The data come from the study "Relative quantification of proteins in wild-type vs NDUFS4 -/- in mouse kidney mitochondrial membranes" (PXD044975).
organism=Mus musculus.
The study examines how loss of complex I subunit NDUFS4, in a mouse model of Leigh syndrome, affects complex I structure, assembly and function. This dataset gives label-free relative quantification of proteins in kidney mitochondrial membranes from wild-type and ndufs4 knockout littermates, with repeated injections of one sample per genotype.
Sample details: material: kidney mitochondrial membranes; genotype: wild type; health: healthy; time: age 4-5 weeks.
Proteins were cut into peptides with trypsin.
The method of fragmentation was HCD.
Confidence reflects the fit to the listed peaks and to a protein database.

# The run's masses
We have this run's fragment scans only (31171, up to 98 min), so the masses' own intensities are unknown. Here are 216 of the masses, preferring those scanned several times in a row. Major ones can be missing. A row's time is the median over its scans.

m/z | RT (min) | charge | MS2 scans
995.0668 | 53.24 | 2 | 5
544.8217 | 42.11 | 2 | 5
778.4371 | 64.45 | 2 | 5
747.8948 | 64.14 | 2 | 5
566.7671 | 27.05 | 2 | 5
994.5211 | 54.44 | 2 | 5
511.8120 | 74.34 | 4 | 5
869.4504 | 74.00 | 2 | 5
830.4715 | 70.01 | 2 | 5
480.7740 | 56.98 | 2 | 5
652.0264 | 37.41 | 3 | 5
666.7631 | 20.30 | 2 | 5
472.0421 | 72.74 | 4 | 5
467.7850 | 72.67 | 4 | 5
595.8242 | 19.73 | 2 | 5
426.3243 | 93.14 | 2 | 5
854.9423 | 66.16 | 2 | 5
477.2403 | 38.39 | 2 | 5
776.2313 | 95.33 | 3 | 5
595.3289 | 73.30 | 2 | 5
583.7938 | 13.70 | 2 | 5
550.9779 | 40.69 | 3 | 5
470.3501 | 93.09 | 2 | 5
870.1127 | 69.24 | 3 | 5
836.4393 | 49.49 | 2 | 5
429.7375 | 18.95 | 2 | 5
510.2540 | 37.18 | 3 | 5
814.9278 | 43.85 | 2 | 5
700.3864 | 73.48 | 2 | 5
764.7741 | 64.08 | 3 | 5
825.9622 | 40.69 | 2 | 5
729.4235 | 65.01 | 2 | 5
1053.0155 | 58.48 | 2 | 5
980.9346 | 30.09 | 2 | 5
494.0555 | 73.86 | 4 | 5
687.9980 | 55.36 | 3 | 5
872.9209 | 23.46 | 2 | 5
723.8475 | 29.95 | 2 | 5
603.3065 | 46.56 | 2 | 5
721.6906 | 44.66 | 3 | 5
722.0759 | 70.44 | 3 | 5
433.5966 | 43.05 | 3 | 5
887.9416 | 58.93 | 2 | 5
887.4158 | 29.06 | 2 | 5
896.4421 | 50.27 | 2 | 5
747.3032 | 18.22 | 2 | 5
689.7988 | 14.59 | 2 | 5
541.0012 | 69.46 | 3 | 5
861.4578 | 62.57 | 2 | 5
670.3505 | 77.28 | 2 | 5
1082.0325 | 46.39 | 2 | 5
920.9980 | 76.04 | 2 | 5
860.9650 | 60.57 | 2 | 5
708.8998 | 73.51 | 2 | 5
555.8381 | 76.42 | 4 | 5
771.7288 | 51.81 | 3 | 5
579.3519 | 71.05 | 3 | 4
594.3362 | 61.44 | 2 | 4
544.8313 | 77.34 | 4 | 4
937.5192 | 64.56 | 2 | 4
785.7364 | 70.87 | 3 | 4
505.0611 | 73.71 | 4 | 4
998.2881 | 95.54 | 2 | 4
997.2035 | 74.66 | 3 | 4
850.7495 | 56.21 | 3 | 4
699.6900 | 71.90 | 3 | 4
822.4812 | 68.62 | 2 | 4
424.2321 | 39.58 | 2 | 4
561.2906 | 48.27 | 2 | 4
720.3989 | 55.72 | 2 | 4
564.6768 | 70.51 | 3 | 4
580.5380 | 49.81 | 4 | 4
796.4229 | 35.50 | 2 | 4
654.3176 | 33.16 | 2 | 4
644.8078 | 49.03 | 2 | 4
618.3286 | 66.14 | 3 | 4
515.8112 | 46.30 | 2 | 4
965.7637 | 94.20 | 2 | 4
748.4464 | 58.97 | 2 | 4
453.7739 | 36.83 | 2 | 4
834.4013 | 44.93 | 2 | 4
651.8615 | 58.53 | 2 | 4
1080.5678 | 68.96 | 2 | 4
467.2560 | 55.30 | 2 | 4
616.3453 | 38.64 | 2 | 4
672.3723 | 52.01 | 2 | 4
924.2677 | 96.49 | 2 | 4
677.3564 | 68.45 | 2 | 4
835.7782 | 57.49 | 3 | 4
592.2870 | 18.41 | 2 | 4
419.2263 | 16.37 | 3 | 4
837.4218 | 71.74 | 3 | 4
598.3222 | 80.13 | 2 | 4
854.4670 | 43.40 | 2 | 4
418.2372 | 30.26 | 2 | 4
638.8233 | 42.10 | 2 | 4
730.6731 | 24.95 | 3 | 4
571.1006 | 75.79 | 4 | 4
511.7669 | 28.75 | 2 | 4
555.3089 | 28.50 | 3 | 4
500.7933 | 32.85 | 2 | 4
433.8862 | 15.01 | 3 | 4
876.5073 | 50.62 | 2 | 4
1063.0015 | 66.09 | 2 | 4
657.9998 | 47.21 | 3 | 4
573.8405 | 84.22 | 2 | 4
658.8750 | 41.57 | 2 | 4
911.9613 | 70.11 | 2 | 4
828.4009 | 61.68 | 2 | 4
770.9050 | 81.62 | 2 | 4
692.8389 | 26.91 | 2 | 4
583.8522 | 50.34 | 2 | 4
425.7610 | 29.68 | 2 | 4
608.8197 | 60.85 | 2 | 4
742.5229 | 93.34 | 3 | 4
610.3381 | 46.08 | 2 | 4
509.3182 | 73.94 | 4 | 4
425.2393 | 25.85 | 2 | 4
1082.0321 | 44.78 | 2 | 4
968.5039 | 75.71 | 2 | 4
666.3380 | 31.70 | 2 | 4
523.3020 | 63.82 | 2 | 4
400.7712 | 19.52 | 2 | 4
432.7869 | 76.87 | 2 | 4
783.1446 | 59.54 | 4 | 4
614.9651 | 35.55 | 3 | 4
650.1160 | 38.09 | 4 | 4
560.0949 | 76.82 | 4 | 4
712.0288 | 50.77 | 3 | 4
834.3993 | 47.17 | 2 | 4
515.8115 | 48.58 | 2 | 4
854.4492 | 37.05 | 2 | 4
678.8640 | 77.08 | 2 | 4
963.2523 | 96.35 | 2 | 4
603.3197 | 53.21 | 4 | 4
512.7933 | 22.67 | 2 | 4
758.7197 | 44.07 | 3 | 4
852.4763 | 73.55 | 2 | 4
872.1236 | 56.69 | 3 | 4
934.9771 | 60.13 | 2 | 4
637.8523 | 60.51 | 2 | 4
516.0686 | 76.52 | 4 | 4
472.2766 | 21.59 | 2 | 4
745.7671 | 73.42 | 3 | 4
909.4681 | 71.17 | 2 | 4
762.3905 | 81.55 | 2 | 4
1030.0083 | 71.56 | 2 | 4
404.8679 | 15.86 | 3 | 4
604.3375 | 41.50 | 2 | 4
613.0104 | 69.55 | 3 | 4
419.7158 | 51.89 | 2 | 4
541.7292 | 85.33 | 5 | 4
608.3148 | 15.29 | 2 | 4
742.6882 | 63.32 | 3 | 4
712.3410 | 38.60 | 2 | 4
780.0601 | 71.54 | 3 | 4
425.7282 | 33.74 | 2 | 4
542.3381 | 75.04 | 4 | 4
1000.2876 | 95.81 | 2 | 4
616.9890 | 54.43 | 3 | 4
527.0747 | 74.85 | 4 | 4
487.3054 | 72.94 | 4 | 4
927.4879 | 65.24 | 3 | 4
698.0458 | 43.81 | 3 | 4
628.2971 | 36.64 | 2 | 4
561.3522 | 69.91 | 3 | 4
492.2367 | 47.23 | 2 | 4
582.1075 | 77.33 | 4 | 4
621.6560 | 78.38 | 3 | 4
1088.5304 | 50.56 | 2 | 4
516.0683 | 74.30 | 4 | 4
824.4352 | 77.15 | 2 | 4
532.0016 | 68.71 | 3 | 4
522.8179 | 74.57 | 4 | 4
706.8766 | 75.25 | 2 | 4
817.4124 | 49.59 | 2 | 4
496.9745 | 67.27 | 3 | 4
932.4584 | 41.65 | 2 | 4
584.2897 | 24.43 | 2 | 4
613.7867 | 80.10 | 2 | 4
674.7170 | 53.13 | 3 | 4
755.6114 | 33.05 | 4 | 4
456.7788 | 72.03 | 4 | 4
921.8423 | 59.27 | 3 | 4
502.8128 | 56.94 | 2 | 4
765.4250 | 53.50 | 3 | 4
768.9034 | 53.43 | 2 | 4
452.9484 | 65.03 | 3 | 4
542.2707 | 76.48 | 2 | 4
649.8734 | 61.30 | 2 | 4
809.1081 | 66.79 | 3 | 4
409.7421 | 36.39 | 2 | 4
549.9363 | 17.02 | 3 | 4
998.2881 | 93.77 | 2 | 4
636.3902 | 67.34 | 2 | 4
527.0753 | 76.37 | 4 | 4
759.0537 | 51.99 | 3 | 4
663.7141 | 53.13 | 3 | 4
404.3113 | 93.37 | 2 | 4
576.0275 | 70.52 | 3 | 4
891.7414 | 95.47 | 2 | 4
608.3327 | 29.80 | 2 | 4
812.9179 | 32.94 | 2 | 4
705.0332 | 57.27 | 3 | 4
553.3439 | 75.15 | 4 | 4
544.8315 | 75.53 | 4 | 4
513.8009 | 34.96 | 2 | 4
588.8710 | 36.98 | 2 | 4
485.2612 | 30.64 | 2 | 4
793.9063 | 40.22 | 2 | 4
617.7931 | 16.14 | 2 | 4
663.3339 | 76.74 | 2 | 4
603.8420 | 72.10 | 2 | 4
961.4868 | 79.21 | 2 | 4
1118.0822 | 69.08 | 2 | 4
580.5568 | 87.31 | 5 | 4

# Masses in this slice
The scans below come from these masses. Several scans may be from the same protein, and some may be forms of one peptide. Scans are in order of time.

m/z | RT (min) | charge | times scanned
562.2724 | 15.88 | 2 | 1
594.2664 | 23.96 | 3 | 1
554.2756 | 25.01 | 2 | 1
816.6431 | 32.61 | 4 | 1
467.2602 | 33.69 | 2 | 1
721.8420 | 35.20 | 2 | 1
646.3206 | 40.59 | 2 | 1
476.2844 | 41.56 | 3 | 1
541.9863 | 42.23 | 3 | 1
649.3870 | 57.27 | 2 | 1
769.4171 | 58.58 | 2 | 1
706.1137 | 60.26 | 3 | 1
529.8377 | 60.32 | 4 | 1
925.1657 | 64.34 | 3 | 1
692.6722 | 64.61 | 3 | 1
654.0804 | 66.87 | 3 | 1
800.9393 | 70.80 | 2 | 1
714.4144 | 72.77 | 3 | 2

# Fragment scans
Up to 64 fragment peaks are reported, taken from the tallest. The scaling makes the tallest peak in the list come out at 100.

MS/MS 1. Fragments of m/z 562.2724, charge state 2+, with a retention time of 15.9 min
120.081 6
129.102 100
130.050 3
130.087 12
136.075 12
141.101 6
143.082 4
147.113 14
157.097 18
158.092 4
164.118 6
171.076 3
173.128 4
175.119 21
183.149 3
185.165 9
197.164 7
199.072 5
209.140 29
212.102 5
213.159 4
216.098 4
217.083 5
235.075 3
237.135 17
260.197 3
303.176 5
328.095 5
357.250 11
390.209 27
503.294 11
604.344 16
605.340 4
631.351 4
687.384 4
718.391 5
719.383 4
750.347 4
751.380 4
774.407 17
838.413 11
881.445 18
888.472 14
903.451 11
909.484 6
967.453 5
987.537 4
ID: GVESM[+15.9949]TLSQR
Confidence: 99%
Runners-up: -
From: 3-ketoacyl-CoA thiolase B, peroxisomal (Acaa1b, Q8VCH0)
Assigned peaks: {"129.10": "a2", "157.10": "b2", "158.09": "y1-NH3", "175.12": "y1", "199.07": "internal ES-H2O", "216.10": "internal SQ", "217.08": "internal ES", "235.08": "internal SM[+15.9949]", "303.18": "y2", "390.21": "y3", "503.29": "y4", "604.34": "y5", "751.38": "y6", "774.41": "y7-CH4SO", "838.41": "y7", "903.45": "y8-CH4SO", "967.45": "y8"}

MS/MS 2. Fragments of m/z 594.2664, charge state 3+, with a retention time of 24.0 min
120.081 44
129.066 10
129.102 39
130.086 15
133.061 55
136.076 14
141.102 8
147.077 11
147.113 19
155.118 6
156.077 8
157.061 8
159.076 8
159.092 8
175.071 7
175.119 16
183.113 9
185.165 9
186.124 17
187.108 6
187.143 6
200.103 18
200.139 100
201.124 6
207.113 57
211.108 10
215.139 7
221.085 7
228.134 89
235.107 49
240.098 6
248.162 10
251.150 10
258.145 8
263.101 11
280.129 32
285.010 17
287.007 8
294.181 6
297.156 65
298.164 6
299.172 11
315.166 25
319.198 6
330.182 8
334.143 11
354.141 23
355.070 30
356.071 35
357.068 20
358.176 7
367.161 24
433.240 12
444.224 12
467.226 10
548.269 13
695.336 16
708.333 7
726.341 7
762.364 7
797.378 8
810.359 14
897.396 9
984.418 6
ID: TDHITTGASSDFDNATK
Confidence: 90%
Runners-up: -
From: ATP-dependent zinc metalloprotease YME1L1 (Yme1l1, O88967)
Assigned peaks: {"120.08": "imm. F", "129.10": "y1-H2O", "130.09": "y1-NH3", "147.11": "y1", "248.16": "y2", "319.20": "y3", "354.14": "b3", "433.24": "y4", "467.23": "b4", "548.27": "y5", "695.34": "y6", "708.33": "b7-H2O", "726.34": "b7", "797.38": "b8", "810.36": "y7", "897.40": "y8"}

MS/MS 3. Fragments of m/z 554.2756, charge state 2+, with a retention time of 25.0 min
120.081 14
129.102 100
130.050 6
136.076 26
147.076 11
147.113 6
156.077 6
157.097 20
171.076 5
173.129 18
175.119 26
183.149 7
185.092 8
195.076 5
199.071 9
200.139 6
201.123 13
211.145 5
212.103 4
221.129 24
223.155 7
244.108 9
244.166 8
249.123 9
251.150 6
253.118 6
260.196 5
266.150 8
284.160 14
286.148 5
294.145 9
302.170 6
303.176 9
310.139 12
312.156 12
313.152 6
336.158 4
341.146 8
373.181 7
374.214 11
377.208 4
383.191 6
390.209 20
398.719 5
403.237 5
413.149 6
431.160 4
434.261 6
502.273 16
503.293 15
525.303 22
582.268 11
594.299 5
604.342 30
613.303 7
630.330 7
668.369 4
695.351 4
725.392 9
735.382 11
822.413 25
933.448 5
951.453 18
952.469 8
Against scan 1, this peptide measures about 15.99 Da lighter. Shared peaks include that scan's b2, y1, y2, y3, y4 and y5. Moved by the same mass: that scan's y6 to 735.38, y7 to 822.41, y8 to 951.45.
ID: GVESMTLSQR
Confidence: 99%
Runners-up: -
From: 3-ketoacyl-CoA thiolase B, peroxisomal (Acaa1b, Q8VCH0)
Assigned peaks: {"129.10": "a2", "157.10": "b2", "175.12": "y1", "284.16": "internal TLS-H2O", "286.15": "y2-NH3", "302.17": "internal TLS", "303.18": "y2", "373.18": "y3-NH3", "390.21": "y3", "503.29": "y4", "604.34": "y5", "735.38": "y6", "822.41": "y7", "951.45": "y8"}

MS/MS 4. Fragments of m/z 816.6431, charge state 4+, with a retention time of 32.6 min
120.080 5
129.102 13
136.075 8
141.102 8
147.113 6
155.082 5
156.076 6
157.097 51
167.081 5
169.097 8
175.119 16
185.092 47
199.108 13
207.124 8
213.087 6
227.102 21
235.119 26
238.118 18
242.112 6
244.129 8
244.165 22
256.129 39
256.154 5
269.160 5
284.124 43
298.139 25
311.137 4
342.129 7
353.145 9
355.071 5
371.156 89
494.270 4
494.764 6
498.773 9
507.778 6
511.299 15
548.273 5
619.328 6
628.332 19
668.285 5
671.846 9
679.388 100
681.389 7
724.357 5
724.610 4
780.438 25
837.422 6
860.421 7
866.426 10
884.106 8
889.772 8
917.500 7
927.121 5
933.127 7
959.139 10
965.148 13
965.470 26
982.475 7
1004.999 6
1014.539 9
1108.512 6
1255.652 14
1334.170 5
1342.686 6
ID: SPADPEASGTTELSHEQALSPGSPHTPAPPAAR
Confidence: 90%
Runners-up: -
From: Serine beta-lactamase-like protein LACTB, mitochondrial (Lactb, Q9EP89)
Assigned peaks: {"141.10": "internal PA-CO", "155.08": "internal PG", "157.10": "a2", "167.08": "b2-H2O", "169.10": "internal PA", "175.12": "y1", "185.09": "b2", "199.11": "internal TP", "207.12": "internal PH-CO", "213.09": "internal DP", "227.10": "internal PE", "235.12": "internal PH", "238.12": "b3-H2O", "242.11": "internal SPG", "256.13": "b3", "256.15": "y5++", "284.12": "internal PAD", "298.14": "internal PEA", "342.13": "internal DPE", "353.15": "b4-H2O", "371.16": "b4", "494.27": "y5-NH3", "498.77": "y10-H2O++", "507.78": "y10++", "511.30": "y5", "619.33": "y13-H2O++", "628.33": "y13++", "668.29": "b7", "671.85": "y14++", "679.39": "y7", "780.44": "y8", "889.77": "y27+++", "917.50": "y9", "965.15": "y29+++", "1014.54": "y10", "1255.65": "y13", "1334.17": "y27++", "1342.69": "y14"}

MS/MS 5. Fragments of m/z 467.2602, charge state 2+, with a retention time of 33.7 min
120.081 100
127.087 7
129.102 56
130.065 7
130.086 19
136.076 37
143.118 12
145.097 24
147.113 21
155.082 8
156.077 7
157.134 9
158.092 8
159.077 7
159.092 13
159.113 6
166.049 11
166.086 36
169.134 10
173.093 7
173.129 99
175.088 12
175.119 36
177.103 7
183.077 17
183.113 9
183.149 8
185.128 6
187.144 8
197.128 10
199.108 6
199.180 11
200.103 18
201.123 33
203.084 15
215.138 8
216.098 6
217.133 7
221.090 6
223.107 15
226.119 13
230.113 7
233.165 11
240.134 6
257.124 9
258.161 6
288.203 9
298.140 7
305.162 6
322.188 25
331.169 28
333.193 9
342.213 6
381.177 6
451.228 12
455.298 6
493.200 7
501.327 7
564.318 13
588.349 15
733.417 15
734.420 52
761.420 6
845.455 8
ID: AQGLIEFR
Confidence: 99%
Runners-up: -
From: Transcriptional regulator protein Pur-beta (Purb, O35295) (or a close relative)
Assigned peaks: {"120.08": "imm. F", "158.09": "y1-NH3", "175.12": "y1", "183.08": "b2-NH3", "200.10": "b2", "257.12": "b3", "305.16": "y2-NH3", "322.19": "y2", "451.23": "y3", "564.32": "y4", "734.42": "y6", "845.46": "y7-NH3"}

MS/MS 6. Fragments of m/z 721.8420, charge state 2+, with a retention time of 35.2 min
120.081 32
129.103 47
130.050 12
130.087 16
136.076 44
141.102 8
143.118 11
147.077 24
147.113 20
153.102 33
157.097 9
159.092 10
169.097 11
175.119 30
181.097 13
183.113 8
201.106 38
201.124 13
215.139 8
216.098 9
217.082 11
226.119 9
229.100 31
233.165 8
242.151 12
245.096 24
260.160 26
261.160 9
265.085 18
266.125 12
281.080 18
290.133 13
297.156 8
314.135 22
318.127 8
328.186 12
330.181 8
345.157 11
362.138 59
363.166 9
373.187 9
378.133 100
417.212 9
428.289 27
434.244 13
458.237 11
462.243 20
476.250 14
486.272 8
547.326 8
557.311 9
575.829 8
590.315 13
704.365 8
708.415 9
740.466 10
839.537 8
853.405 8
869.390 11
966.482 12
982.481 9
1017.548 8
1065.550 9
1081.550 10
ID: HQQQSMLLVPM[+15.9949]D
Confidence: 40%
Runners-up: HQQQSM[+15.9949]LLVPMD [15%]; none of these [45%]
From: Acyl-CoA dehydrogenase family member 10 (Acad10, Q8K370), if the peptide is right
Assigned peaks, assuming the first: {"217.08": "y2-CH4SO", "266.13": "b2", "281.08": "y2", "314.14": "y3-CH4SO", "378.13": "y3", "853.41": "b7", "966.48": "b8", "1065.55": "b9"}

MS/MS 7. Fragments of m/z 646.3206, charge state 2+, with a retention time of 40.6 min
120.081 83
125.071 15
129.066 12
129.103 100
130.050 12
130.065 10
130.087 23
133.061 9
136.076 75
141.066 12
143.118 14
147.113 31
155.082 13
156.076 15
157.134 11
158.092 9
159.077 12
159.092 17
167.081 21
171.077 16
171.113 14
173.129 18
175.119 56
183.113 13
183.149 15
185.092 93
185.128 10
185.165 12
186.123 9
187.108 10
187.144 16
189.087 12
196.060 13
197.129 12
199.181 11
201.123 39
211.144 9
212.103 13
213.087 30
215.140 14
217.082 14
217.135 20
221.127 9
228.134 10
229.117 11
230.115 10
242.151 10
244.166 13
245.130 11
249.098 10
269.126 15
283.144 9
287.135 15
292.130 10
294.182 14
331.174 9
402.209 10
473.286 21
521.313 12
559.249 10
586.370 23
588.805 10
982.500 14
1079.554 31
ID: DPPGGFAEVQFK
Confidence: 99%
Runners-up: -
From: a variant or close relative of Acyl-CoA dehydrogenase family member 10 (Acad10, Q8K370)
Assigned peaks: {"120.08": "imm. F", "129.10": "y1-H2O", "130.09": "y1-NH3", "147.11": "y1", "185.09": "a2", "212.10": "internal PGG", "213.09": "b2", "292.13": "b3-H2O", "294.18": "y2", "521.31": "y4", "559.25": "internal PGGFAE", "588.81": "y11++", "982.50": "y9", "1079.55": "y10"}

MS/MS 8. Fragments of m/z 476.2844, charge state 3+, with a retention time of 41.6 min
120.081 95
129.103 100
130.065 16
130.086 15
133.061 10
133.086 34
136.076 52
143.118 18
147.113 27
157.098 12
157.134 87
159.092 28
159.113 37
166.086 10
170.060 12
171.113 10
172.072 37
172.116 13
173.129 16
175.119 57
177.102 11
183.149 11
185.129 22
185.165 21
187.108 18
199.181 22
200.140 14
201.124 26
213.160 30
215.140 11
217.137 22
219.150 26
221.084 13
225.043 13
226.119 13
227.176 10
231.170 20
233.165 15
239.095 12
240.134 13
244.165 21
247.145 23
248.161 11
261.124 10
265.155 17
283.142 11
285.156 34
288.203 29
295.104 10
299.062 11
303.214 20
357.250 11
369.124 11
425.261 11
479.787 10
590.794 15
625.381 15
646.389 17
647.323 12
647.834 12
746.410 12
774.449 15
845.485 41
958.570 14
ID: ALGNLLAQTIEKR
Confidence: 99%
Runners-up: -
From: Peroxisomal membrane protein 2 (Pxmp2, Q5D073)
Assigned peaks: {"157.13": "a2", "175.12": "y1", "185.13": "b2", "303.21": "y2", "479.79": "y8++", "646.39": "y5", "774.45": "y6", "845.49": "y7", "958.57": "y8"}

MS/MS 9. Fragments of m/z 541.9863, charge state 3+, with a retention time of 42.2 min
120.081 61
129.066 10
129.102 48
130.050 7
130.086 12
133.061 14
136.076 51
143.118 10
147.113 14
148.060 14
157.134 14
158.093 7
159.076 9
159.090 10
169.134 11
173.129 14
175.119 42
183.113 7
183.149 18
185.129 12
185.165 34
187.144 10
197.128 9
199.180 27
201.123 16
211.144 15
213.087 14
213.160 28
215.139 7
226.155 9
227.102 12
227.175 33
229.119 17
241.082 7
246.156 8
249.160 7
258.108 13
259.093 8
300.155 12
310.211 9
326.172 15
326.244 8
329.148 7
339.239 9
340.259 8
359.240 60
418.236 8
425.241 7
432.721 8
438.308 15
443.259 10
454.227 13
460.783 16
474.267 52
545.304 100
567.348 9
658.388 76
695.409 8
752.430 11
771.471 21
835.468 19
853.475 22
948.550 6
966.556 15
ID: KPLVEQGTILADIAR
Confidence: 99%
Runners-up: -
From: Acyl-CoA dehydrogenase family member 10 (Acad10, Q8K370)
Assigned peaks: {"157.13": "internal LA-CO", "158.09": "y1-NH3", "159.08": "internal GT", "175.12": "y1", "185.13": "internal LA", "185.17": "internal LV-CO", "187.14": "internal TI-CO", "197.13": "internal TI-H2O", "199.18": "internal IL-CO", "201.12": "internal VE-CO", "211.14": "b4-NH3++", "213.16": "internal LV", "215.14": "internal TI", "226.16": "b2", "227.18": "internal IL", "229.12": "internal VE", "246.16": "y2", "258.11": "internal EQ", "300.16": "internal LAD", "310.21": "internal PLV", "339.24": "b3", "359.24": "y3", "418.24": "b8-H2O++", "438.31": "b4", "474.27": "y4", "545.30": "y5", "567.35": "b5", "658.39": "y6", "695.41": "b6", "752.43": "b7", "771.47": "y7", "835.47": "b8-H2O", "853.48": "b8", "948.55": "b9-H2O", "966.56": "b9"}

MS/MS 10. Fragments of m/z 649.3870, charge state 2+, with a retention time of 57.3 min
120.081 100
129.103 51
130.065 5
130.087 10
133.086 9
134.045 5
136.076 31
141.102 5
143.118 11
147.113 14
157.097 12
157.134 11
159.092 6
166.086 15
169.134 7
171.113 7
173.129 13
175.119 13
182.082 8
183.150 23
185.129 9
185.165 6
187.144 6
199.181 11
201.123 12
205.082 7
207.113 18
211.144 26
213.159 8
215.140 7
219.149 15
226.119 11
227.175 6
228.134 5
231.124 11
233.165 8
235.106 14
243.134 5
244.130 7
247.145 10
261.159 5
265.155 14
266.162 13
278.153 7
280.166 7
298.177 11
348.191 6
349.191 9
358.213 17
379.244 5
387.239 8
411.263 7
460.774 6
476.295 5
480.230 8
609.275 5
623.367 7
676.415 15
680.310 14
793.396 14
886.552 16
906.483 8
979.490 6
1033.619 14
ID: KHPSLIPLFVF
Confidence: 99%
Runners-up: -
From: Cytochrome c oxidase subunit NDUFA4 (Ndufa4, Q62425)
Assigned peaks: {"120.08": "imm. F", "166.09": "y1", "247.15": "y2-H2O", "265.16": "y2", "266.16": "b2", "280.17": "internal PSL-H2O", "298.18": "internal PSL", "358.21": "internal PLF", "387.24": "b7++", "411.26": "internal PSLI", "676.42": "b6", "886.55": "b8", "1033.62": "b9"}

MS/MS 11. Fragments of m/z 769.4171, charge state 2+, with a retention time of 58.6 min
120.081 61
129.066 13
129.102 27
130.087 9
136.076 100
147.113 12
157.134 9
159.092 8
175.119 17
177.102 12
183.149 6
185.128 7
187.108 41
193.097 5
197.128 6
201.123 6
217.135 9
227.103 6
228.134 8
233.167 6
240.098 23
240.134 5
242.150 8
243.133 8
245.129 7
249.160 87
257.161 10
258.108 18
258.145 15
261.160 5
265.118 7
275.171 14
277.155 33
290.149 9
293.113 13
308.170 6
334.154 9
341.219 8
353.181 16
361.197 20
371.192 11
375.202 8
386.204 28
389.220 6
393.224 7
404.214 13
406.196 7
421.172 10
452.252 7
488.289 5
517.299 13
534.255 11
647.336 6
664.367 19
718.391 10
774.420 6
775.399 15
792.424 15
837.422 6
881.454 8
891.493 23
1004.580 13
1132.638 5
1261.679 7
ID: LYEQLVQFIEQK
Confidence: 99%
Runners-up: -
From: Acyl-CoA dehydrogenase family member 10 (Acad10, Q8K370)
Assigned peaks: {"120.08": "imm. F", "129.10": "y1-H2O", "130.09": "y1-NH3", "136.08": "imm. Y", "147.11": "y1", "228.13": "internal VQ", "233.17": "internal FI-CO", "240.10": "internal EQ-H2O", "242.15": "internal QL", "243.13": "internal IE", "249.16": "a2", "257.16": "y2-H2O", "258.11": "internal EQ", "258.15": "y2-NH3", "261.16": "internal FI", "265.12": "internal YE-CO", "275.17": "y2", "277.16": "b2", "293.11": "internal YE", "341.22": "internal QLV", "353.18": "internal EQL-H2O", "371.19": "internal EQL", "375.20": "internal VQF", "386.20": "y3-H2O", "389.22": "internal QFI", "404.21": "y3", "406.20": "b3", "421.17": "internal YEQ", "488.29": "internal LVQF", "517.30": "y4", "534.26": "b4", "647.34": "b5", "664.37": "y5", "774.42": "y6-H2O", "775.40": "y6-NH3", "792.42": "y6", "891.49": "y7", "1004.58": "y8", "1132.64": "y9", "1261.68": "y10"}

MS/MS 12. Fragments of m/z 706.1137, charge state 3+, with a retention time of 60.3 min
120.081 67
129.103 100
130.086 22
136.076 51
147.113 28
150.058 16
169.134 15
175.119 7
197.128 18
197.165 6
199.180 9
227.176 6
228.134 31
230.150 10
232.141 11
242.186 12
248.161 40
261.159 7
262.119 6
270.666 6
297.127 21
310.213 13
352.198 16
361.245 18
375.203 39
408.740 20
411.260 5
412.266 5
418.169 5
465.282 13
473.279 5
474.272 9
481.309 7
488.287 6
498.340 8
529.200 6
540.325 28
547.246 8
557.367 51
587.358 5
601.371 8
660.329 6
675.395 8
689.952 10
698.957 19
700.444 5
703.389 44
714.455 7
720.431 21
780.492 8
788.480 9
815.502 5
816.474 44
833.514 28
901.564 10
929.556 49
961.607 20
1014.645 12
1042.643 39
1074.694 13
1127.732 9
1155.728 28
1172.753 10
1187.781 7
ID: RALAQYLLLLKLYPVLTK
Confidence: 99%
Runners-up: -
From: Peroxisomal membrane protein 2 (Pxmp2, Q5D073)
Assigned peaks: {"129.10": "y1-H2O", "130.09": "y1-NH3", "136.08": "imm. Y", "147.11": "y1", "169.13": "internal PV-CO", "197.13": "internal PV", "199.18": "internal LL-CO", "227.18": "internal LL", "230.15": "y2-H2O", "242.19": "internal LK", "248.16": "y2", "270.67": "b5++", "310.21": "internal PVL", "352.20": "b6++", "361.25": "y3", "408.74": "b7++", "411.26": "internal PVLT", "412.27": "b4", "465.28": "b8++", "473.28": "internal LYPV", "481.31": "y8++", "540.33": "b5", "557.37": "y5", "675.40": "a6", "689.95": "b12-H2O++", "698.96": "b12++", "700.44": "precursor-NH3+++", "703.39": "b6", "720.43": "y6", "780.49": "b13++", "788.48": "a7", "815.50": "y7-H2O", "816.47": "b7", "833.51": "y7", "901.56": "a8", "929.56": "b8", "961.61": "y8", "1014.65": "a9", "1042.64": "b9", "1074.69": "y9", "1127.73": "a10", "1155.73": "b10", "1187.78": "y10"}

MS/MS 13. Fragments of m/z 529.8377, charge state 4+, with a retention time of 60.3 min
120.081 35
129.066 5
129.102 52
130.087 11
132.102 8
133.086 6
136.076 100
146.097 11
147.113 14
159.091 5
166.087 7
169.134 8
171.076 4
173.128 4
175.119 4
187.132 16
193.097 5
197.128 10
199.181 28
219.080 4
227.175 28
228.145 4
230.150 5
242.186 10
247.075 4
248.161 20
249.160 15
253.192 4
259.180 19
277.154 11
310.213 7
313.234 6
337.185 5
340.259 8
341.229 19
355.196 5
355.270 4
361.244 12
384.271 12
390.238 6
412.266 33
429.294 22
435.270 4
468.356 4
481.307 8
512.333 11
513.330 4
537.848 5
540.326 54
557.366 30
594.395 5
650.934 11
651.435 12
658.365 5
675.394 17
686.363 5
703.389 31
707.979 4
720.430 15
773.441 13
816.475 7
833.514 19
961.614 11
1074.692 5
Same neutral mass as scan 12, in a different charge state and at about the same time. The peaks in common include that scan's y2, y3, y5, y6, y7, y8, y8++ and y9.
ID: RALAQYLLLLKLYPVLTK
Confidence: 99%
Runners-up: -
From: Peroxisomal membrane protein 2 (Pxmp2, Q5D073)
Assigned peaks: {"129.10": "y1-H2O", "130.09": "y1-NH3", "136.08": "imm. Y", "147.11": "y1", "169.13": "internal PV-CO", "197.13": "internal PV", "199.18": "internal LL-CO", "227.18": "internal LL", "228.15": "b2", "230.15": "y2-H2O", "242.19": "internal LK", "248.16": "y2", "249.16": "internal YL-CO", "277.15": "internal YL", "310.21": "internal PVL", "313.23": "a3", "340.26": "internal LLL", "341.23": "b3", "355.27": "internal LLK", "361.24": "y3", "384.27": "a4", "390.24": "internal YLL", "412.27": "b4", "468.36": "internal LLLK", "481.31": "y8++", "512.33": "a5", "537.85": "y9++", "540.33": "b5", "557.37": "y5", "594.40": "y10++", "650.93": "y11++", "651.44": "y11++ isotope", "675.39": "a6", "686.36": "b6-NH3", "703.39": "b6", "720.43": "y6", "816.48": "b7", "833.51": "y7", "961.61": "y8", "1074.69": "y9"}

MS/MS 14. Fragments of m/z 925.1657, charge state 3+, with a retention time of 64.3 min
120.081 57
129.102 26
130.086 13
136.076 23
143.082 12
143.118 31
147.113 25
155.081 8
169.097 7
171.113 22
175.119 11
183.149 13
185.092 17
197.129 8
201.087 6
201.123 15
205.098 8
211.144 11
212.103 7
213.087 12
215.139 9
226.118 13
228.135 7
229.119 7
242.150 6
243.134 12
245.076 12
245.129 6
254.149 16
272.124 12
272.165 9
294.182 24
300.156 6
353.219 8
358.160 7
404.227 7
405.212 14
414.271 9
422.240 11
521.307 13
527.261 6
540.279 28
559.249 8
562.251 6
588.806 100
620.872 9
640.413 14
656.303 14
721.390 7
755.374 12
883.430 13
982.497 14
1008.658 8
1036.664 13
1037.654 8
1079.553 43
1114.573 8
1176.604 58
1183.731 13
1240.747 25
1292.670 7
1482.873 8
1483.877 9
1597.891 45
Relative to scan 7, the neutral mass is about 1481.85 Da heavier. Recurring here: scan 7's y1, y2, y4, y9, y10 and y11++.
ID: GITVIRPLSVFGLEDPPGGFAEVQFK
Confidence: 99%
Runners-up: -
From: a variant or close relative of Acyl-CoA dehydrogenase family member 10 (Acad10, Q8K370)
Assigned peaks: {"120.08": "imm. F", "129.10": "y1-H2O", "130.09": "y1-NH3", "143.12": "a2", "147.11": "y1", "155.08": "internal PG", "171.11": "b2", "183.15": "internal PL-CO", "185.09": "internal DP-CO", "197.13": "internal IT-H2O", "201.09": "internal AE", "201.12": "internal TV", "205.10": "internal FG", "211.14": "internal PL", "212.10": "internal PGG", "213.09": "internal DP", "215.14": "internal IT", "228.14": "internal VQ", "229.12": "internal EV", "243.13": "internal LE", "245.08": "internal ED", "254.15": "b3-H2O", "272.17": "b3", "294.18": "y2", "300.16": "internal GLE", "353.22": "b4-H2O", "358.16": "internal LED", "404.23": "y3-H2O", "405.21": "y3-NH3", "422.24": "y3", "521.31": "y4", "527.26": "internal PPGGFA", "540.28": "y10++", "559.25": "internal PGGFAE", "588.81": "y11++", "620.87": "b12++", "640.41": "b6", "721.39": "y6", "982.50": "y9", "1008.66": "a10", "1036.66": "b10", "1079.55": "y10", "1176.60": "y11", "1183.73": "b11", "1240.75": "b12", "1482.87": "b14", "1483.88": "b14 isotope", "1597.89": "b15"}

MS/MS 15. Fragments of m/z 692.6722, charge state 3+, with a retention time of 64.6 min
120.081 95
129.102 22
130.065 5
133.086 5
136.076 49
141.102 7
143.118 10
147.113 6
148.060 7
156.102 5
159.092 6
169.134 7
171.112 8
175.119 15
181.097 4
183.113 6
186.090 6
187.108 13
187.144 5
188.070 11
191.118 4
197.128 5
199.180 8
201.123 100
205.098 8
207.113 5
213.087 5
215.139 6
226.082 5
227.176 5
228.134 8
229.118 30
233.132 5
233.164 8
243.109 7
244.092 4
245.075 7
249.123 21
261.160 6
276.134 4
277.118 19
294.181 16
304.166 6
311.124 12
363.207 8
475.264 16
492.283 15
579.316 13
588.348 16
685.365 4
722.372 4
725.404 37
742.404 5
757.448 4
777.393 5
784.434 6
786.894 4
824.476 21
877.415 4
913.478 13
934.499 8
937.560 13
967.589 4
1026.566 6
ID: DIFEEDENFLVHLSNVR
Confidence: 90%
Runners-up: -
From: Sodium/calcium exchanger 1 (Slc8a1, P70414)
Assigned peaks: {"120.08": "imm. F", "175.12": "y1", "201.12": "a2", "226.08": "internal EN-H2O", "229.12": "b2", "233.16": "internal IF-CO", "244.09": "internal EN", "245.08": "internal ED", "249.12": "internal FE-CO", "261.16": "internal IF", "277.12": "internal FE", "363.21": "y6++", "475.26": "y4", "588.35": "y5", "725.40": "y6", "777.39": "y13-H2O++", "824.48": "y7", "937.56": "y8"}

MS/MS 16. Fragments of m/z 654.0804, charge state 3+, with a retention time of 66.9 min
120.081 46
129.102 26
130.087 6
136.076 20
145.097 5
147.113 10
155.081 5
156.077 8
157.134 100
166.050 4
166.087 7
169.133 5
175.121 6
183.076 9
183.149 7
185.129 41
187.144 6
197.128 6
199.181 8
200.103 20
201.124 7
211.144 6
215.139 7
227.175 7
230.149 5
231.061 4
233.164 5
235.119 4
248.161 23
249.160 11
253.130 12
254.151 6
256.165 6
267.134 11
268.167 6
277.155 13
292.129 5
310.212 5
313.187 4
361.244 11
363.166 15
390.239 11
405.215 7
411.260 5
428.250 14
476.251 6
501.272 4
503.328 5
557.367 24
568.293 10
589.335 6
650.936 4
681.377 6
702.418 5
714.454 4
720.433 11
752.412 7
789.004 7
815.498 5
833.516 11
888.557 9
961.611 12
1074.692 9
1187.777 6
Relative to scan 12, this peptide measures about 156.10 Da lighter. The peaks in common include that scan's y2, y3, y5, y6, y7, y8, y9 and y10. Moved by the same mass: scan 12's b4 to 256.17 (b3 here).
ID: ALAQYLLLLKLYPVLTK
Confidence: 99%
Runners-up: -
From: Peroxisomal membrane protein 2 (Pxmp2, Q5D073)
Assigned peaks: {"129.10": "y1-H2O", "130.09": "y1-NH3", "136.08": "imm. Y", "147.11": "y1", "157.13": "a2", "169.13": "internal PV-CO", "185.13": "b2", "187.14": "internal LT-CO", "197.13": "internal PV", "199.18": "internal LL-CO", "200.10": "internal AQ", "215.14": "internal LT", "227.18": "internal LL", "230.15": "y2-H2O", "248.16": "y2", "249.16": "internal YL-CO", "256.17": "b3", "277.16": "internal YL", "292.13": "internal QY", "310.21": "internal PVL", "313.19": "internal LAQ", "361.24": "y3", "363.17": "internal AQY", "390.24": "internal YLL", "405.22": "internal QYL", "411.26": "internal PVLT", "476.25": "internal LAQY", "503.33": "internal YLLL", "557.37": "y5", "650.94": "y11++", "702.42": "y6-H2O", "720.43": "y6", "789.00": "y13++", "815.50": "y7-H2O", "833.52": "y7", "888.56": "y15++", "961.61": "y8", "1074.69": "y9", "1187.78": "y10"}

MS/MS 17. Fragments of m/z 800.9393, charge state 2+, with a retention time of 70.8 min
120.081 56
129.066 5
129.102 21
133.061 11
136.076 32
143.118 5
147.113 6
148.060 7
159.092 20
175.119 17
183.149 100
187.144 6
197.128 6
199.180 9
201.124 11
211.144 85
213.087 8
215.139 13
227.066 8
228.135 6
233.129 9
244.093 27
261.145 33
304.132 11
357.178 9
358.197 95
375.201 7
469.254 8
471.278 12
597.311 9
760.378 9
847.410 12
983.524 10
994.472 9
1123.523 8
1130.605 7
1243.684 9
ID: AKAEGLWNLFLPLE
Confidence: 80%
Runners-up: none of these [20%]
From: Acyl-CoA dehydrogenase family member 10 (Acad10, Q8K370), if the peptide is right
Assigned peaks: {"120.08": "imm. F", "148.06": "y1", "159.09": "imm. W", "261.15": "y2", "358.20": "y3", "375.20": "internal NLF", "471.28": "y4", "983.52": "b9", "1130.61": "b10", "1243.68": "b11"}

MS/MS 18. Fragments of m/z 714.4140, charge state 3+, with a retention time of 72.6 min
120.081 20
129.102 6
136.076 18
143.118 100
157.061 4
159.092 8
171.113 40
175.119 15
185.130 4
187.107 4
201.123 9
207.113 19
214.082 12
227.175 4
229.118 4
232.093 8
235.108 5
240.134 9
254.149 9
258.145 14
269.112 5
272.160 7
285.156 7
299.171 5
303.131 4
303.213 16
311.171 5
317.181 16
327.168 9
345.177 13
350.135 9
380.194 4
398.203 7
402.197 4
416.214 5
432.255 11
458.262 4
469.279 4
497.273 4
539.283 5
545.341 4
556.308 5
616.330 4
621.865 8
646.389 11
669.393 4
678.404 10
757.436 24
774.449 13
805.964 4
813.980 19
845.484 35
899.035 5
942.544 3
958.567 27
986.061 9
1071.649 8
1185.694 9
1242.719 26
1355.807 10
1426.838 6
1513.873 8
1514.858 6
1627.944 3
Against scan 8, this peptide measures about 714.39 Da heavier. Recurring here: scan 8's y1, y2, y5, y6, y7 and y8.
ID: AVSSGILSALGNLLAQTIEKR
Confidence: 99%
Runners-up: -
From: Peroxisomal membrane protein 2 (Pxmp2, Q5D073)
Assigned peaks: {"143.12": "a2", "171.11": "b2", "175.12": "y1", "185.13": "internal AL", "187.11": "internal VS", "201.12": "internal LS", "214.08": "internal SSG-H2O", "227.18": "internal IL", "232.09": "internal SSG", "240.13": "b3-H2O", "254.15": "internal LSA-H2O", "258.15": "b3", "272.16": "internal LSA", "285.16": "internal LGN", "303.21": "y2", "317.18": "a4", "327.17": "b4-H2O", "345.18": "b4", "402.20": "b5", "432.26": "y3", "497.27": "b6-H2O", "545.34": "y4", "621.87": "y11++", "646.39": "y5", "669.39": "y12-H2O++", "678.40": "y12++", "757.44": "y14++", "774.45": "y6", "813.98": "y15++", "845.48": "y7", "899.04": "y17++", "942.54": "y18++", "958.57": "y8", "986.06": "y19++", "1071.65": "y9", "1185.69": "y10", "1242.72": "y11", "1355.81": "y12", "1426.84": "y13", "1513.87": "y14"}

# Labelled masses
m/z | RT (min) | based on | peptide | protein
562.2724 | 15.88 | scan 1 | GVESM[+15.9949]TLSQR | Acaa1b
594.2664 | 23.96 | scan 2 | TDHITTGASSDFDNATK | Yme1l1
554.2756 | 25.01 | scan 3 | GVESMTLSQR | Acaa1b
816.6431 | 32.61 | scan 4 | SPADPEASGTTELSHEQALSPGSPHTPAPPAAR | Lactb
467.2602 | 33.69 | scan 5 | AQGLIEFR | Purb (or a close relative)
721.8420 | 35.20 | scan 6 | HQQQSMLLVPM[+15.9949]D (only a guess) | Acad10, if the peptide is right
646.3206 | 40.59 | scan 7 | DPPGGFAEVQFK | a variant or close relative of Acad10
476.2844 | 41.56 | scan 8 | ALGNLLAQTIEKR | Pxmp2
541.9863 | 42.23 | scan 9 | KPLVEQGTILADIAR | Acad10
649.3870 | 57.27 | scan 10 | KHPSLIPLFVF | Ndufa4
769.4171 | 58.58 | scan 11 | LYEQLVQFIEQK | Acad10
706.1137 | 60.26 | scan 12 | RALAQYLLLLKLYPVLTK | Pxmp2
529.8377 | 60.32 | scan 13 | RALAQYLLLLKLYPVLTK | Pxmp2
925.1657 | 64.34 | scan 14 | GITVIRPLSVFGLEDPPGGFAEVQFK | a variant or close relative of Acad10
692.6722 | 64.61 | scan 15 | DIFEEDENFLVHLSNVR | Slc8a1
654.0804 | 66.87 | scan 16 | ALAQYLLLLKLYPVLTK | Pxmp2
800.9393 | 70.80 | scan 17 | AKAEGLWNLFLPLE (uncertain) | Acad10, if the peptide is right
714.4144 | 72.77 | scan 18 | AVSSGILSALGNLLAQTIEKR | Pxmp2

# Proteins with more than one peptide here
- Scans 7, 9, 11 and 14: 4 peptides of Acyl-CoA dehydrogenase family member 10 (Acad10, Q8K370) or of its close relatives. Scans 6 and 17 may belong here too.
- Scans 8, 12, 13, 16 and 18: 4 peptides of Peroxisomal membrane protein 2 (Pxmp2, Q5D073). These scans cover residues 20-58 of its 193 residues.